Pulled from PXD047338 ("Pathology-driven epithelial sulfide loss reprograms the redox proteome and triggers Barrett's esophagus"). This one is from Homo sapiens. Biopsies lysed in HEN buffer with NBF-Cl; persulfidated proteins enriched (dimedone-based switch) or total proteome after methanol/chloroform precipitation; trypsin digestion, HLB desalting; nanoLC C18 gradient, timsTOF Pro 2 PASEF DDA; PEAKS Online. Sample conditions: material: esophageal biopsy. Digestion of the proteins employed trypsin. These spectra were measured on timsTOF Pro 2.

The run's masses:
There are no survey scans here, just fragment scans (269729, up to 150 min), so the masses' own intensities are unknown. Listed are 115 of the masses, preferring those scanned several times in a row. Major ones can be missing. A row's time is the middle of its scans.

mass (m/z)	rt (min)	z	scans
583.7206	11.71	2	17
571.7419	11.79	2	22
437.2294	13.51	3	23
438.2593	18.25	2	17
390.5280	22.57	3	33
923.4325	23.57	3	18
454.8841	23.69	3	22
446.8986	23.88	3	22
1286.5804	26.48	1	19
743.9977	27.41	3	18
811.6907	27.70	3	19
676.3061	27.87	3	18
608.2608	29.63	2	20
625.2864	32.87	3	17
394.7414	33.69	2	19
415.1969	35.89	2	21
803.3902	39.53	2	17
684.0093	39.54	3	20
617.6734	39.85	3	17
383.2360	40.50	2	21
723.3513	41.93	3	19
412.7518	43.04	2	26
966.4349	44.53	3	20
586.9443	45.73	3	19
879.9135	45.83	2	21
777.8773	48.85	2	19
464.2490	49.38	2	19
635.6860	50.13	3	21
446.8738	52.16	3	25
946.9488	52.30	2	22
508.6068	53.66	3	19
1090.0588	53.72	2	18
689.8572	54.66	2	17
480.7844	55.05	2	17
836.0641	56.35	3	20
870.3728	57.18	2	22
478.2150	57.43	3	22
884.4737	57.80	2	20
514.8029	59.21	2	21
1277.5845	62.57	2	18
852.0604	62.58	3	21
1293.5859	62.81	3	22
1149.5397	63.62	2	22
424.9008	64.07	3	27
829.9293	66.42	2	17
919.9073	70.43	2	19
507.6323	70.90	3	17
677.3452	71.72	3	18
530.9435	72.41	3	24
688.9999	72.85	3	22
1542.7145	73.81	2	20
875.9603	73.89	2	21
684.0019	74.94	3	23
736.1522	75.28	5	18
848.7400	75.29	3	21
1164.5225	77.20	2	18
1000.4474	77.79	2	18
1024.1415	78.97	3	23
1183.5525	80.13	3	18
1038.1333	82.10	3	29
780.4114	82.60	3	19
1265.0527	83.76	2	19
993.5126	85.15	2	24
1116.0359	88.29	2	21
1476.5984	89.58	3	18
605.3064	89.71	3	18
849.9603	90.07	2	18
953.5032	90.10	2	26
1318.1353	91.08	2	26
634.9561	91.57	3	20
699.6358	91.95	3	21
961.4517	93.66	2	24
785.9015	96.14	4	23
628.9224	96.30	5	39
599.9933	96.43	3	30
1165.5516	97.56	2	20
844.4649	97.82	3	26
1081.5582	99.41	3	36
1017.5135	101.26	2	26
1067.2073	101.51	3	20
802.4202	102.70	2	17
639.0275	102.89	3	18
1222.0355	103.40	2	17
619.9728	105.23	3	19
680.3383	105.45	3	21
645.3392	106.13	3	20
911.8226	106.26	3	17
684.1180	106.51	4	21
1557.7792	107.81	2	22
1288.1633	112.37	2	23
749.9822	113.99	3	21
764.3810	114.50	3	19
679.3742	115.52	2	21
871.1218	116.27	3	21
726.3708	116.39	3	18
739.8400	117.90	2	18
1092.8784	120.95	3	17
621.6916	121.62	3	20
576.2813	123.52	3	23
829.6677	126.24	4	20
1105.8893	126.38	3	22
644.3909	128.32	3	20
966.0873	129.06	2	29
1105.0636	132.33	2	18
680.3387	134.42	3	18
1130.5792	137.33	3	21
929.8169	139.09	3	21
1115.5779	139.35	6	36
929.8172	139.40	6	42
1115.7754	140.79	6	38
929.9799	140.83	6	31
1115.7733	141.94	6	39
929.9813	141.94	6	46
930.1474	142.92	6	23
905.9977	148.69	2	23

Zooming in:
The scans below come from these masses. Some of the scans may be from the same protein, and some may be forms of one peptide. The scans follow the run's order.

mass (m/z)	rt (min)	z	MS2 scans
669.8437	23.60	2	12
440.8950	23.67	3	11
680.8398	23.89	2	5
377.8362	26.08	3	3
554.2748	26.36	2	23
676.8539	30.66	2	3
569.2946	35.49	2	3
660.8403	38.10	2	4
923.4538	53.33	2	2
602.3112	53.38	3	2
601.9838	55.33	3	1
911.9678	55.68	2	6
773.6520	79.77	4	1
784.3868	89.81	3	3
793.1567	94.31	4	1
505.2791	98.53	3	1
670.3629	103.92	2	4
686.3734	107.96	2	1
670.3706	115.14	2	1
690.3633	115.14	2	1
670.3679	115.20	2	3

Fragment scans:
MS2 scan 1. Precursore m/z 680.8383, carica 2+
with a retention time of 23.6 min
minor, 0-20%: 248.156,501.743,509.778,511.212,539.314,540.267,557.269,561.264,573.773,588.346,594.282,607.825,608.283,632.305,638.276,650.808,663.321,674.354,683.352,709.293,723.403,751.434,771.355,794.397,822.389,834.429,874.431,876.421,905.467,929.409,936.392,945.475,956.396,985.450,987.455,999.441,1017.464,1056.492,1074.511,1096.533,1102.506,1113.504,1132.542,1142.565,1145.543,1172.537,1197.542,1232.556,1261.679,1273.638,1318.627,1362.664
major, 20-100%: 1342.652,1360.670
Match: SKAEAEALYQTK and a sodium ion in place of a proton (+21.982 Da), position not fixed by the fragments
Reliability: high
Matched peaks: p (1360.670) | y10 (1145.543) | b10 (1113.504) | y8 (945.475) | y9-H2O (1056.492) | b8 (822.389) | y11 (1273.638) | b11-NH3 (1197.542) | b10^2+ (557.269) | b9 (985.450) | y9 (1074.511) | a8 (794.397) | b6 (638.276) | y6 (723.403) | y7 (874.431) | y2 (248.156)

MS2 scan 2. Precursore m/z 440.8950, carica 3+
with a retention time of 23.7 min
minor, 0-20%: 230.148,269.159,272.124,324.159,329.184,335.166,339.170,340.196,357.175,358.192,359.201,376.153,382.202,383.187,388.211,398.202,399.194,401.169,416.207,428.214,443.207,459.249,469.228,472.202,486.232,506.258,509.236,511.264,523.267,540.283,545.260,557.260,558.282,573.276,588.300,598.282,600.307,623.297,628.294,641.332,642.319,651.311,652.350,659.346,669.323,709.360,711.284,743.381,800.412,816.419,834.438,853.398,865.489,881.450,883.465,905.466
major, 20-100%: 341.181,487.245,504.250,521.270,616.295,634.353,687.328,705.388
Match: SKAEAEALYQT[-18.0106]K
Reliability: high
Matched peaks: y4 (521.270) | y6 (705.388) | b7 (687.328) | b5 (487.245) | y5 (634.353) | y3-NH3 (341.181) | b6 (616.295) | y4-NH3 (504.250) | b6-H2O (598.282) | y3-H2O (340.196) | b4 (416.207) | b7-H2O (669.323) | a6 (588.300) | y8 (905.466) | y7 (834.438) | b8 (800.412) | b4-H2O (398.202) | b3-H2O (269.159) | y7-H2O (816.419) | y2 (230.148) | b7-H2O^2+ (335.166) | internal AEA (272.124) | b4-NH3 (399.194)

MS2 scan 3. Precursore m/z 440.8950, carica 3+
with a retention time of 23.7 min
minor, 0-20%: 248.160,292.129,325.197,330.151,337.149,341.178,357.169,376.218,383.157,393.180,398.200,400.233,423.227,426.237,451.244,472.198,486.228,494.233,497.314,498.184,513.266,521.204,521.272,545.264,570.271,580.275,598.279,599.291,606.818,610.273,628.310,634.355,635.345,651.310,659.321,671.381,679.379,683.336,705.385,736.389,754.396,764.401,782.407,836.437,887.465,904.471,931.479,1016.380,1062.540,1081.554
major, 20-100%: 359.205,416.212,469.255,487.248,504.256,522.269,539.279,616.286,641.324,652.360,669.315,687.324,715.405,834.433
The same precursor as scan 2 and at about the same time. A modification may sit on another residue here, which would move the fragments between the two sites. The peaks in common include scan 2's b4, b5 and y7.
Match: SKAEAE[-18.0106]ALYQTK
Reliability: moderate
Matched peaks: y4 (539.279) | b7 (669.315) | y7 (834.433) | a7 (641.324) | y5 (652.360) | b5 (487.248) | b4 (416.212) | y5-NH3 (635.345) | b8 (782.407) | y3 (376.218) | y4-H2O (521.272) | y5-H2O (634.355) | y6-H2O (705.385) | b6-H2O (580.275) | b6 (598.279) | b8-H2O (764.401) | y8-H2O (887.465) | b4-H2O (398.200) | internal YQ (292.129) | internal AEAE[-18.0106] (383.157) | y2 (248.160) | b7-H2O (651.310)

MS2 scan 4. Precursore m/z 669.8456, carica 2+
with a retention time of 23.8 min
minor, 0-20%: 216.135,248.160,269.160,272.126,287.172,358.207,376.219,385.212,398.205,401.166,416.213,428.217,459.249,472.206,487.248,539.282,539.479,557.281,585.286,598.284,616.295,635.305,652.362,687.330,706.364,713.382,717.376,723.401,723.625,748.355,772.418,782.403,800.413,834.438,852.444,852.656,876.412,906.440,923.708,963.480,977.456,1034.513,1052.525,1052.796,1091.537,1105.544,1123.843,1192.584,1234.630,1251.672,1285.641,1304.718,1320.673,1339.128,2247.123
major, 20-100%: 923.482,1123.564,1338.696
Compared with scan 2, this peptide measures about 18.01 Da heavier. Recurring here: that scan's b4, b5, b6, b7 and b8. Shifted by that mass: scan 2's y2 to 248.160, y4 to 539.282, y5 to 652.362, y6 to 723.401, y7 to 852.444.
Match: SKAEAEALYQTK
Reliability: very high
Matched peaks: p (1338.696) | y10 (1123.564) | y8 (923.482) | y9 (1052.525) | y7 (852.444) | y6 (723.401) | y4 (539.282) | y5 (652.362) | b8 (800.413) | b9 (963.480) | b7 (687.330) | b4 (416.213) | b6 (616.295) | b10 (1091.537) | b5 (487.248) | b3 (287.172) | b11 (1192.584) | y3 (376.219) | y10-H2O (1105.544) | y9-H2O (1034.513) | b2 (216.135) | b3-H2O (269.160) | y3-H2O (358.207) | y11-NH3 (1234.630) | y2 (248.160) | a8 (772.418) | y7-H2O (834.438) | internal AEAE (401.166) | internal AEA (272.126) | b4-H2O (398.205) | b8-H2O (782.403) | b6-H2O (598.284)

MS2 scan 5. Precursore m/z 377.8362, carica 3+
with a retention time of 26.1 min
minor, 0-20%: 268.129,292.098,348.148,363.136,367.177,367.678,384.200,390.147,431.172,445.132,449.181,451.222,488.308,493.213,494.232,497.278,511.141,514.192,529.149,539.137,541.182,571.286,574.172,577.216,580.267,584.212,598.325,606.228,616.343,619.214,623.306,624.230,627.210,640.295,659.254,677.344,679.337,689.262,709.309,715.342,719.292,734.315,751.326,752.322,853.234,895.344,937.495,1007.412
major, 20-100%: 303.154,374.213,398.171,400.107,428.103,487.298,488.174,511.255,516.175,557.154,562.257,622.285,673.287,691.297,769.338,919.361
Match: AQYEEIAQR, carrying an aluminium ion in place of three protons (+23.958 Da) at an undetermined site
Reliability: high
Matched peaks: b4 (516.175) | y3 (374.213) | y4 (487.298) | a4 (488.174) | y6 (769.338) | internal QYE[+23.9581] (445.132) | internal QYE[+23.9581]E (574.172) | y5-H2O (598.325) | y6-NH3 (752.322) | y5 (616.343) | b5-H2O (627.210) | y6-H2O (751.326)

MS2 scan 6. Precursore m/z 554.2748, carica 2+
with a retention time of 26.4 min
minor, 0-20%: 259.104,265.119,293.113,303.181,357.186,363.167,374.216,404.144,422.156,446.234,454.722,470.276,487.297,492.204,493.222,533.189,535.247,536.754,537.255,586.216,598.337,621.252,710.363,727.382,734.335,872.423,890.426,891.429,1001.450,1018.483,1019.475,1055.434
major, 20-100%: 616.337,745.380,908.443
Relative to scan 5, the neutral mass is about 23.95 Da lighter. Recurring here: that scan's y3, y4 and y5. Moved by the same mass: scan 5's y6 to 745.380.
Match: AQYEEIAQR
Reliability: very high
Matched peaks: y7 (908.443) | y6 (745.380) | y5 (616.337) | y8-NH3 (1019.475) | y4 (487.297) | y8-H2O (1018.483) | y3 (374.216) | y6-H2O (727.382) | y7-NH3 (891.429) | y7-H2O (890.426) | internal YEE-H2O (404.144) | internal YEE (422.156) | internal YE (293.113) | y5-H2O (598.337) | b3 (363.167) | y2 (303.181) | b5 (621.252) | b4 (492.204) | y7^2+ (454.722) | y4-NH3 (470.276) | internal YE-CO (265.119) | b6 (734.335) | y3-NH3 (357.186)

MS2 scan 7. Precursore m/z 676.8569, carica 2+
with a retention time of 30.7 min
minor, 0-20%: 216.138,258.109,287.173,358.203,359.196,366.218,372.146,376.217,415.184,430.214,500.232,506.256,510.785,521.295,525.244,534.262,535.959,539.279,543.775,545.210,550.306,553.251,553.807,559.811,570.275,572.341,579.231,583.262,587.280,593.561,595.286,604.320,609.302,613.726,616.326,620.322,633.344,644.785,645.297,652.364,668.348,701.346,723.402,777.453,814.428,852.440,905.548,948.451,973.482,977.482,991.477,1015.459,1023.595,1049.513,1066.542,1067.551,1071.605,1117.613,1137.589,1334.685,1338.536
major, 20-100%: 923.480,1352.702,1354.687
Relative to scan 4, this peptide measures about 14.02 Da heavier. Recurring here: that scan's b2, b3, y3, y4, y5, y6, y7 and y8. Moved by the same mass: scan 4's b7 to 701.346, b8 to 814.428, b9 to 977.482, y9 to 1066.542, y10 to 1137.589.
Match: SKAE[+14.0157]AEALYQTK
Reliability: high
Matched peaks: p (1352.702) | y8 (923.480) | y6 (723.402) | y10 (1137.589) | y7 (852.440) | y3 (376.217) | y11^2+ (633.344) | b7 (701.346) | y4 (539.279) | b9 (977.482) | y3-NH3 (359.196) | internal AE[+14.0157]AE (415.184) | y9 (1066.542) | b2 (216.138) | y5 (652.364) | b11-NH3^2+ (595.286) | p-NH3^2+ (668.348) | b3 (287.173) | b8 (814.428) | y9-NH3 (1049.513) | y3-H2O (358.203) | internal LYQT (506.256)

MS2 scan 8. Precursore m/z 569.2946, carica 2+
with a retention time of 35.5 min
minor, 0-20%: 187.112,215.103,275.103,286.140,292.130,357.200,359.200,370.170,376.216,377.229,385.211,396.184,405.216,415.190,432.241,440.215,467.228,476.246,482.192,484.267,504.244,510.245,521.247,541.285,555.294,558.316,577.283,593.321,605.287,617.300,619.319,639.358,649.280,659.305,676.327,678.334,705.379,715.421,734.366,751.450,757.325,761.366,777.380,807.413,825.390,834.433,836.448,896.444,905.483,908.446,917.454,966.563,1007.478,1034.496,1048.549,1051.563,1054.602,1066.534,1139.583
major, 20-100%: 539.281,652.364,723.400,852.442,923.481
Against scan 7, this peptide measures about 215.12 Da lighter. Recurring here: that scan's y3, y4, y5, y6, y7, y8 and y9.
Match: AE[+14.0157]AEALYQTK
Reliability: high
Matched peaks: y8 (923.481) | y6 (723.400) | y7 (852.442) | y4 (539.281) | y5 (652.364) | y7-H2O (834.433) | y8-H2O (905.483) | y6-H2O (705.379) | y3 (376.216) | b3 (286.140) | internal ALYQ (476.246) | y9 (1066.534) | b2 (215.103) | internal YQ (292.130)

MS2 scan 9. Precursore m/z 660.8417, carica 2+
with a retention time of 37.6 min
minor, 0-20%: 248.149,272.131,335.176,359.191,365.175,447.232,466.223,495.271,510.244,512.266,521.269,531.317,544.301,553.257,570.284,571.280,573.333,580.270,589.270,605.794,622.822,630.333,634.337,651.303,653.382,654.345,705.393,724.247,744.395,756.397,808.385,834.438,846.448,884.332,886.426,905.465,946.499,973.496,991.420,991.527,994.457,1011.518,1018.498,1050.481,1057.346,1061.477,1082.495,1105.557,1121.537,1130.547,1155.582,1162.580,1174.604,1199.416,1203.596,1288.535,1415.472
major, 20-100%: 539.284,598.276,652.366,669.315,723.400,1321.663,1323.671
Against scan 4, the neutral mass is about 18.01 Da lighter. Shared peaks include that scan's y4, y5 and y6. Shifted by that mass: scan 4's b6 to 598.276, b7 to 669.315, y7 to 834.438, y8 to 905.465, y10 to 1105.557.
Match: SKAEAE[-18.0106]ALYQTK
Reliability: high
Matched peaks: y6 (723.400) | y5 (652.366) | y4 (539.284) | b6 (598.276) | b7 (669.315) | y7 (834.438) | y3-NH3 (359.191) | y8 (905.465) | a6 (570.284) | b7-H2O (651.303) | b6-H2O (580.270) | y4-H2O (521.269) | y6-H2O (705.393) | y10 (1105.557)

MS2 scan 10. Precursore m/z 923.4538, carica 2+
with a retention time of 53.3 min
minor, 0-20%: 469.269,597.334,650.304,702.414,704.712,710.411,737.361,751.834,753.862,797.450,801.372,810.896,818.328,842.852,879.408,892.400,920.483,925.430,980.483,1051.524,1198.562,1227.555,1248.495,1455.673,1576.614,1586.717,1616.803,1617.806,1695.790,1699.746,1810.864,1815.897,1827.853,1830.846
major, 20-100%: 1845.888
Match: VQQLQISVDQHGDNLK + an aluminium ion in place of three protons (+23.958 Da) (site open)
Reliability: low
Matched peaks: p (1845.888) | b13-NH3 (1455.673) | b14 (1586.717) | y13-NH3^2+ (737.361) | b6 (710.411) | b5 (597.334) | y14-NH3^2+ (801.372) | b7 (797.450) | b4 (469.269)

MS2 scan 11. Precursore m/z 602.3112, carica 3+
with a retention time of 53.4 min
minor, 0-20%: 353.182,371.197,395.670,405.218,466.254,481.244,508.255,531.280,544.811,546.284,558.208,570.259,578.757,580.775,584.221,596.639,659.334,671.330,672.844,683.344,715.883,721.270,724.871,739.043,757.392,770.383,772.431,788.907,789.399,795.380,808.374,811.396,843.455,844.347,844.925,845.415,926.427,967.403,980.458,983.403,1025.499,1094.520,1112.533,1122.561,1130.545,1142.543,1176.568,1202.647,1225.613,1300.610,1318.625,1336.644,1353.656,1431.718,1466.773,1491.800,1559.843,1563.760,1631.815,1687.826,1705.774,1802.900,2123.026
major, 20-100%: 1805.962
Match: VQQ[-17.0265]LQISVDQHGDNLK
Reliability: low
Other possibilities: VQQLQ[-17.0265]ISVDQHGDNLK (very low)
Same sequence; the site is what is uncertain.
Matched peaks for the leading candidate: y10 (1112.533) | y12-NH3 (1336.644) | y8 (926.427) | y14^2+ (789.399) | y11 (1225.613) | y10-H2O (1094.520) | y6 (683.344) | y15-H2O (1687.826) | y13 (1466.773) | y5 (546.284) | y9 (1025.499) | y13-H2O^2+ (724.871) | y12 (1353.656) | p-NH3^3+ (596.639) | y7 (811.396) | internal QQ[-17.0265]L (353.182) | y15-NH3^2+ (844.925) | b10 (1122.561)

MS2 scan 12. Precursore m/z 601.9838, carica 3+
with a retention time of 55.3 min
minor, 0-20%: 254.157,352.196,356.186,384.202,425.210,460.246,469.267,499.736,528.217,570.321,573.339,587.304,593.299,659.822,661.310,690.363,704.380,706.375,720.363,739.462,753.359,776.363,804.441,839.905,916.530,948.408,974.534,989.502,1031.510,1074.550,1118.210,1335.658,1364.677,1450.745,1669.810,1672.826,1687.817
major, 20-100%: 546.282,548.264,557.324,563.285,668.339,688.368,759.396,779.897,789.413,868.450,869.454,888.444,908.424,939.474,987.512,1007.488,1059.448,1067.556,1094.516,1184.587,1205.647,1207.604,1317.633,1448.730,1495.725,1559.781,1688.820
Match: VQQLQISVD[-18.0106]QHGDNLK
Reliability: very low
Other possibilities: VQQLQISVDQHGD[-18.0106]NLK (very low)
Same sequence; the site is what is uncertain.
Matched peaks for the leading candidate: y10 (1094.516) | y12-H2O (1317.633) | y14-NH3 (1559.781) | y11 (1207.604) | y5 (546.282) | y8 (908.424) | y9 (1007.488) | y12^2+ (668.339) | y14-H2O^2+ (779.897) | y13 (1448.730) | y12-NH3^2+ (659.822) | y15-NH3 (1687.817) | b3 (356.186) | b4 (469.267) | y12 (1335.658)

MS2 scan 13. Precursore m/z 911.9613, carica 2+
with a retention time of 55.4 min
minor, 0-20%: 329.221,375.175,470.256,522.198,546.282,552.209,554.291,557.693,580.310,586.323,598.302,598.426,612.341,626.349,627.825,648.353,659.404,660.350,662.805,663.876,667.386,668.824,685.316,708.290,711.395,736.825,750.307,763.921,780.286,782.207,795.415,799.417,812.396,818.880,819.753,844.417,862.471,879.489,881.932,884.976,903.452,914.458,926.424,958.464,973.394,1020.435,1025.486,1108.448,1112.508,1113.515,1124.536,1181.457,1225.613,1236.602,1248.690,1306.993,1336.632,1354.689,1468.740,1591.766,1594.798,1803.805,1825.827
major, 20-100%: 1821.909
Match: VQ[+0.9840]QLQISVDQHGDNLK
Reliability: moderate
Other possibilities: VQQ[+0.9840]LQISVDQHGDNLK (very low)
Same sequence; the site is what is uncertain.
Matched peaks for the leading candidate: p-NH3^2+ (903.452) | y11 (1225.613) | y8 (926.424) | y5 (546.282) | b8-H2O (879.489) | y9 (1025.486) | b4 (470.256) | y14 (1594.798) | y12-NH3^2+ (668.824) | b6 (711.395) | y12-NH3 (1336.632)

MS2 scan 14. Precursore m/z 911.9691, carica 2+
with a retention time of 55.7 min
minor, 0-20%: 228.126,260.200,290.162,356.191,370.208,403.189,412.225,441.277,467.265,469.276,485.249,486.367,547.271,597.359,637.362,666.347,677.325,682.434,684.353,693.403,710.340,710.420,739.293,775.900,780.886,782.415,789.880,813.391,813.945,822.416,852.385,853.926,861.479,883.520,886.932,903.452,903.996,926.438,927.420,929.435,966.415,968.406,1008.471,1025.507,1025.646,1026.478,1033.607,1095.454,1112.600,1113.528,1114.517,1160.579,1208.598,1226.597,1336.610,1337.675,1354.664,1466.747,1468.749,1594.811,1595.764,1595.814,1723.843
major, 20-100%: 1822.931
Match: VQQLQISVDQHGDN[+0.9840]LK
Reliability: moderate
Matched peaks: p (1822.931) | y10 (1113.528) | y14 (1595.814) | y11 (1226.597) | b3 (356.191) | b4 (469.276) | y8 (927.420) | b6 (710.420) | y9 (1026.478) | y5 (547.271) | y15 (1723.843) | p-NH3^2+ (903.452) | y15-NH3^2+ (853.926) | b6-NH3 (693.403) | y12 (1354.664) | internal QQL (370.208) | y2 (260.200) | y11-H2O (1208.598) | y14-NH3^2+ (789.880) | y9-H2O (1008.471)

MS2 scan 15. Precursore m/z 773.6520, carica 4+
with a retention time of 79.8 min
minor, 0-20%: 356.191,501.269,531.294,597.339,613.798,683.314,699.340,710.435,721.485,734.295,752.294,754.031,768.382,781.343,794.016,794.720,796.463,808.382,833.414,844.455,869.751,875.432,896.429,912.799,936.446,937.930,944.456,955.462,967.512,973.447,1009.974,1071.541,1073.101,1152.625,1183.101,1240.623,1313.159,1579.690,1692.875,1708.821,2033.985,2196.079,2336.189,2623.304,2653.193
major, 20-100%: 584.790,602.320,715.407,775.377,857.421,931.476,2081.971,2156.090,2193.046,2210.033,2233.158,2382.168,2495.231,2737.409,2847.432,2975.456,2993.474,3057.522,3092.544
Match: no confident match

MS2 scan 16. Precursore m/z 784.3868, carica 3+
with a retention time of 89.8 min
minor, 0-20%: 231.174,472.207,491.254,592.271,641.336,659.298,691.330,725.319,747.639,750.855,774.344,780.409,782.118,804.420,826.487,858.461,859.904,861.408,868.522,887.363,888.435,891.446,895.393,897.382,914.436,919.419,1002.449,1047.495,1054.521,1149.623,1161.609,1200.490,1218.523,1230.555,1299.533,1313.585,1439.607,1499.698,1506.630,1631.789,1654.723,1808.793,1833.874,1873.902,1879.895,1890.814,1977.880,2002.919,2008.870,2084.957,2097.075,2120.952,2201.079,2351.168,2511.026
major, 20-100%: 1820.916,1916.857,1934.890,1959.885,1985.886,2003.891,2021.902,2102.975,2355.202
Match: VLYDAELSQM[+15.9949]QTHVSDTSVVL
Reliability: moderate
Matched peaks: b18-H2O (2003.891) | b19-H2O (2102.975) | b17 (1934.890) | b18 (2021.902) | b17-H2O (1916.857) | b6 (691.330) | b18-H2O^2+ (1002.449) | b19 (2120.952) | b7 (804.420) | b8 (891.446) | b15^2+ (859.904) | b4 (491.254) | b14 (1631.789) | y2 (231.174)

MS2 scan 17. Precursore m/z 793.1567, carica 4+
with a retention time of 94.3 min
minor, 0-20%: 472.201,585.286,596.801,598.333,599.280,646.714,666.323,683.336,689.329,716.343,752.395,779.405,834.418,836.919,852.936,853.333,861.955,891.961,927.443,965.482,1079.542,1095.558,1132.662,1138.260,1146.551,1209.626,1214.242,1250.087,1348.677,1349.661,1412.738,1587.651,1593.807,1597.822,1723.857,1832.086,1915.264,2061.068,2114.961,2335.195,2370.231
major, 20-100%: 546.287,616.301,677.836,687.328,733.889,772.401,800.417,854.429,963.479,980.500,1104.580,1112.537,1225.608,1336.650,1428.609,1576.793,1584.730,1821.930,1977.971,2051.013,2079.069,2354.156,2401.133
Match: SKAEAEALYQTK[+27.9949]VQQLQISVDQHGDNLK
Reliability: low
Matched peaks: y16 (1821.930) | b8 (800.417) | y18 (2079.069) | y14-H2O (1576.793) | b9 (963.479) | y11 (1225.608) | y13^2+ (733.889) | y12-NH3 (1336.650) | y17-H2O^2+ (980.500) | b6 (616.301) | y10 (1112.537) | b7 (687.328) | y5 (546.287) | b12 (1348.677) | y15^2+ (861.955) | b14-H2O^2+ (779.405) | y6-NH3 (666.323) | y18-H2O (2061.068) | y20 (2370.231) | y6 (683.336) | y15-H2O^2+ (852.936) | y19-NH3^2+ (1095.558) | b11^2+ (596.801)

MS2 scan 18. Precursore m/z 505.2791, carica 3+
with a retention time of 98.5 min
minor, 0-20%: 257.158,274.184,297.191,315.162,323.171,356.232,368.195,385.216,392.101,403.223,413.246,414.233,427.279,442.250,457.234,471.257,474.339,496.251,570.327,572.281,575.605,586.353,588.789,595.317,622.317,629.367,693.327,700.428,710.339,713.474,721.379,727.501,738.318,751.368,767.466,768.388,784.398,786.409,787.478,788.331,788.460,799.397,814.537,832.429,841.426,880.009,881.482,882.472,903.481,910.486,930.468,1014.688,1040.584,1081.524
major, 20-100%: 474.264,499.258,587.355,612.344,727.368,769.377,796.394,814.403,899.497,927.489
Match: RNLDLDSIIAEVR
Reliability: very high
Matched peaks: y5 (587.355) | b7 (814.403) | b6 (727.368) | y4 (474.264) | b7-H2O (796.394) | b4 (499.258) | b8 (927.489) | b5 (612.344) | y6 (700.428) | y7 (787.478) | y2 (274.184) | a7 (786.409) | y3 (403.223) | y3-H2O (385.216) | y4-NH3 (457.234) | y5-NH3 (570.327) | y2-NH3 (257.158) | b5-NH3 (595.317) | b9 (1040.584) | b6-NH3 (710.339) | a3 (356.232)

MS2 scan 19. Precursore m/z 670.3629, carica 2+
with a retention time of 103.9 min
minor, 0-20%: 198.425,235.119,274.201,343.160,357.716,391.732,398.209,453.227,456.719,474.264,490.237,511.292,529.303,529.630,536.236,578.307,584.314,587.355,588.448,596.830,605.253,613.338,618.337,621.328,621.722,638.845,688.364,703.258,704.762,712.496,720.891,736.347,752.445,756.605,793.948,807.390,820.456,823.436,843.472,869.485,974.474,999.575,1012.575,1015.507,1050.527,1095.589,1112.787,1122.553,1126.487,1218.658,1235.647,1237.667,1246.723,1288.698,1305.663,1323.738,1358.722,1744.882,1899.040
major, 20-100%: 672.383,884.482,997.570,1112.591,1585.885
Match: NLDLD[-18.0106]SIIAEVR
Reliability: moderate
Other possibilities: NLDLDS[-18.0106]IIAEVR (very low)
Same sequence; the site is what is uncertain.
Matched peaks for the leading candidate: y10 (1112.591) | y8 (884.482) | y9 (997.570) | y5 (587.355) | y4 (474.264) | b3 (343.160) | b7-NH3 (736.347) | b5-NH3 (536.236) | y11^2+ (613.338)

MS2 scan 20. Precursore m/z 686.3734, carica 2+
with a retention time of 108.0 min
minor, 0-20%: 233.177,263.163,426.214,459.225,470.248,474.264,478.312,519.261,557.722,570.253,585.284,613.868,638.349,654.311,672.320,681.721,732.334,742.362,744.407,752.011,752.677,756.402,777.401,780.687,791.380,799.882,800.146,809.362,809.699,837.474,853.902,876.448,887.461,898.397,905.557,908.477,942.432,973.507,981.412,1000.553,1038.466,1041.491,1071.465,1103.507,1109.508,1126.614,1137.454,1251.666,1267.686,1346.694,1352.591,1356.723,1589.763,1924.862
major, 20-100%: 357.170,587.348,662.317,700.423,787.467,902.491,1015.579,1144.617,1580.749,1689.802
Match: unknown

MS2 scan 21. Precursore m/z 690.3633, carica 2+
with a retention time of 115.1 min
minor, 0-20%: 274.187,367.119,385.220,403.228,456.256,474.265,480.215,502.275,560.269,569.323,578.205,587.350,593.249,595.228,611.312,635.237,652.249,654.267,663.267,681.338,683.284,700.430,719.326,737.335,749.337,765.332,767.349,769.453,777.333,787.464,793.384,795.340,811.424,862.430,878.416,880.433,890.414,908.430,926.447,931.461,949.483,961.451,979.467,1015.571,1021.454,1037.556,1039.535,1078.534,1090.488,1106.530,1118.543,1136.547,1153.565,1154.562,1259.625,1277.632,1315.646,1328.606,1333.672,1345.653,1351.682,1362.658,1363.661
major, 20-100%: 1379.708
Against scan 18, this peptide measures about 134.10 Da lighter. Shared peaks include that scan's y2, y3, y4, y5, y6 and y7.
Match: NLDLDSIIAEVR with a sodium ion in place of a proton (+21.982 Da) (unlocalised)
Reliability: high
Matched peaks: p (1379.708) | y4 (474.265) | y5 (587.350) | y7 (787.464) | y3 (403.228) | y6 (700.430) | b10 (1106.530) | y2 (274.187) | y7-H2O (769.453) | b5 (593.249) | y3-H2O (385.220) | a10 (1078.534) | y4-H2O (456.256) | y9 (1037.556)

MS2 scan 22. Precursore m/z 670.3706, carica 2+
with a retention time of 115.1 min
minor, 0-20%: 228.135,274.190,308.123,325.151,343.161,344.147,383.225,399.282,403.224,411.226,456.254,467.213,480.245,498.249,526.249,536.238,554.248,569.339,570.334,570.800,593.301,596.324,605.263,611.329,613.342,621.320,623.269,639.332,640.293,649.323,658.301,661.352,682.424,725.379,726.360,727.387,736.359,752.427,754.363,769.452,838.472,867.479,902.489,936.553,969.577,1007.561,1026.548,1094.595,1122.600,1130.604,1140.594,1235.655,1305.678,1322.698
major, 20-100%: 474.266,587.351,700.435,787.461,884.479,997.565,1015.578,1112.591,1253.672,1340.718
Match: unassigned

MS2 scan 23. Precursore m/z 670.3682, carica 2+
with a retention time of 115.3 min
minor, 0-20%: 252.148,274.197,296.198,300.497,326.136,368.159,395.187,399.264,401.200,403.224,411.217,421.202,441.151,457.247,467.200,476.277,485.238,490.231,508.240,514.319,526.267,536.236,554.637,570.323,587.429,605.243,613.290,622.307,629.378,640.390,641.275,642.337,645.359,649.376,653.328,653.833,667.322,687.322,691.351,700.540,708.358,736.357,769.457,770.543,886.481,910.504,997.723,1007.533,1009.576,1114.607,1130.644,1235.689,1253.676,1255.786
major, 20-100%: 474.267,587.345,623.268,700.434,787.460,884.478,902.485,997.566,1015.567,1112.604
Match: unknown

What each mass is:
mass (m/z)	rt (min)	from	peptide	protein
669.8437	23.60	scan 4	SKAEAEALYQTK	KRT4 (or a close relative), a contaminant
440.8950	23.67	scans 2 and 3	SKAEAEALYQT[-18.0106]K	KRT4 (or a close relative), a contaminant
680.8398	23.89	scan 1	SKAEAEALYQTK, carrying a sodium ion in place of a proton (+21.982 Da) at an undetermined site	KRT4 (or a close relative), a contaminant
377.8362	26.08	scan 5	AQYEEIAQR, carrying an aluminium ion in place of three protons (+23.958 Da) at an undetermined site	KRT4 (or a close relative), a contaminant
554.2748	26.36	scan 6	AQYEEIAQR	KRT4 (or a close relative), a contaminant
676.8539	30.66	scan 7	SKAE[+14.0157]AEALYQTK	KRT4 (or a close relative), a contaminant
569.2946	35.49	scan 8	AE[+14.0157]AEALYQTK	KRT4 (or a close relative), a contaminant
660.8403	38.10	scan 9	SKAEAE[-18.0106]ALYQTK	KRT4 (or a close relative), a contaminant
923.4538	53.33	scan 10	VQQLQISVDQHGDNLK and an aluminium ion in place of three protons (+23.958 Da), position not fixed by the fragments (only a guess)	KRT4 (or a close relative), a contaminant, if the peptide is right
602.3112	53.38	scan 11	VQQ[-17.0265]LQISVDQHGDNLK (only a guess)	KRT4 (or a close relative), a contaminant, if the peptide is right
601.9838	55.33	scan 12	VQQLQISVD[-18.0106]QHGDNLK (only a guess)	KRT4 (or a close relative), a contaminant, if the peptide is right
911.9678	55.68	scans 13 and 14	VQQLQISVDQHGDN[+0.9840]LK (uncertain)	KRT4 (or a close relative), a contaminant, if the peptide is right
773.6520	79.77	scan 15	unassigned	-
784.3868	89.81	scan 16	VLYDAELSQM[+15.9949]QTHVSDTSVVL (uncertain)	KRT4 (or a close relative), a contaminant, if the peptide is right
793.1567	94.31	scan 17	SKAEAEALYQTK[+27.9949]VQQLQISVDQHGDNLK (only a guess)	KRT4 (or a close relative), a contaminant, if the peptide is right
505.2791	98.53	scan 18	RNLDLDSIIAEVR	KRT4 (or a close relative), a contaminant
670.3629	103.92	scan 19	NLDLD[-18.0106]SIIAEVR (site uncertain)	KRT4 (or a close relative), a contaminant
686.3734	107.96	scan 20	unassigned	-
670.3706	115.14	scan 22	unassigned	-
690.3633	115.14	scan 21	NLDLDSIIAEVR with a sodium ion in place of a proton (+21.982 Da); the site is not settled	KRT4 (or a close relative), a contaminant
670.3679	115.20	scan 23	unassigned	-

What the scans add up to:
- Scans 1, 2, 4, 5, 6, 7, 8, 9, 13, 18, 19 and 21: 6 peptides of Keratin, type II cytoskeletal 4 (KRT4, P19013), a common contaminant. These scans cover residues 300-349 of its 520 residues. 5 of the peptides could also come from a close relative. Scans 3, 10, 11, 12, 14, 16 and 17 may belong here too.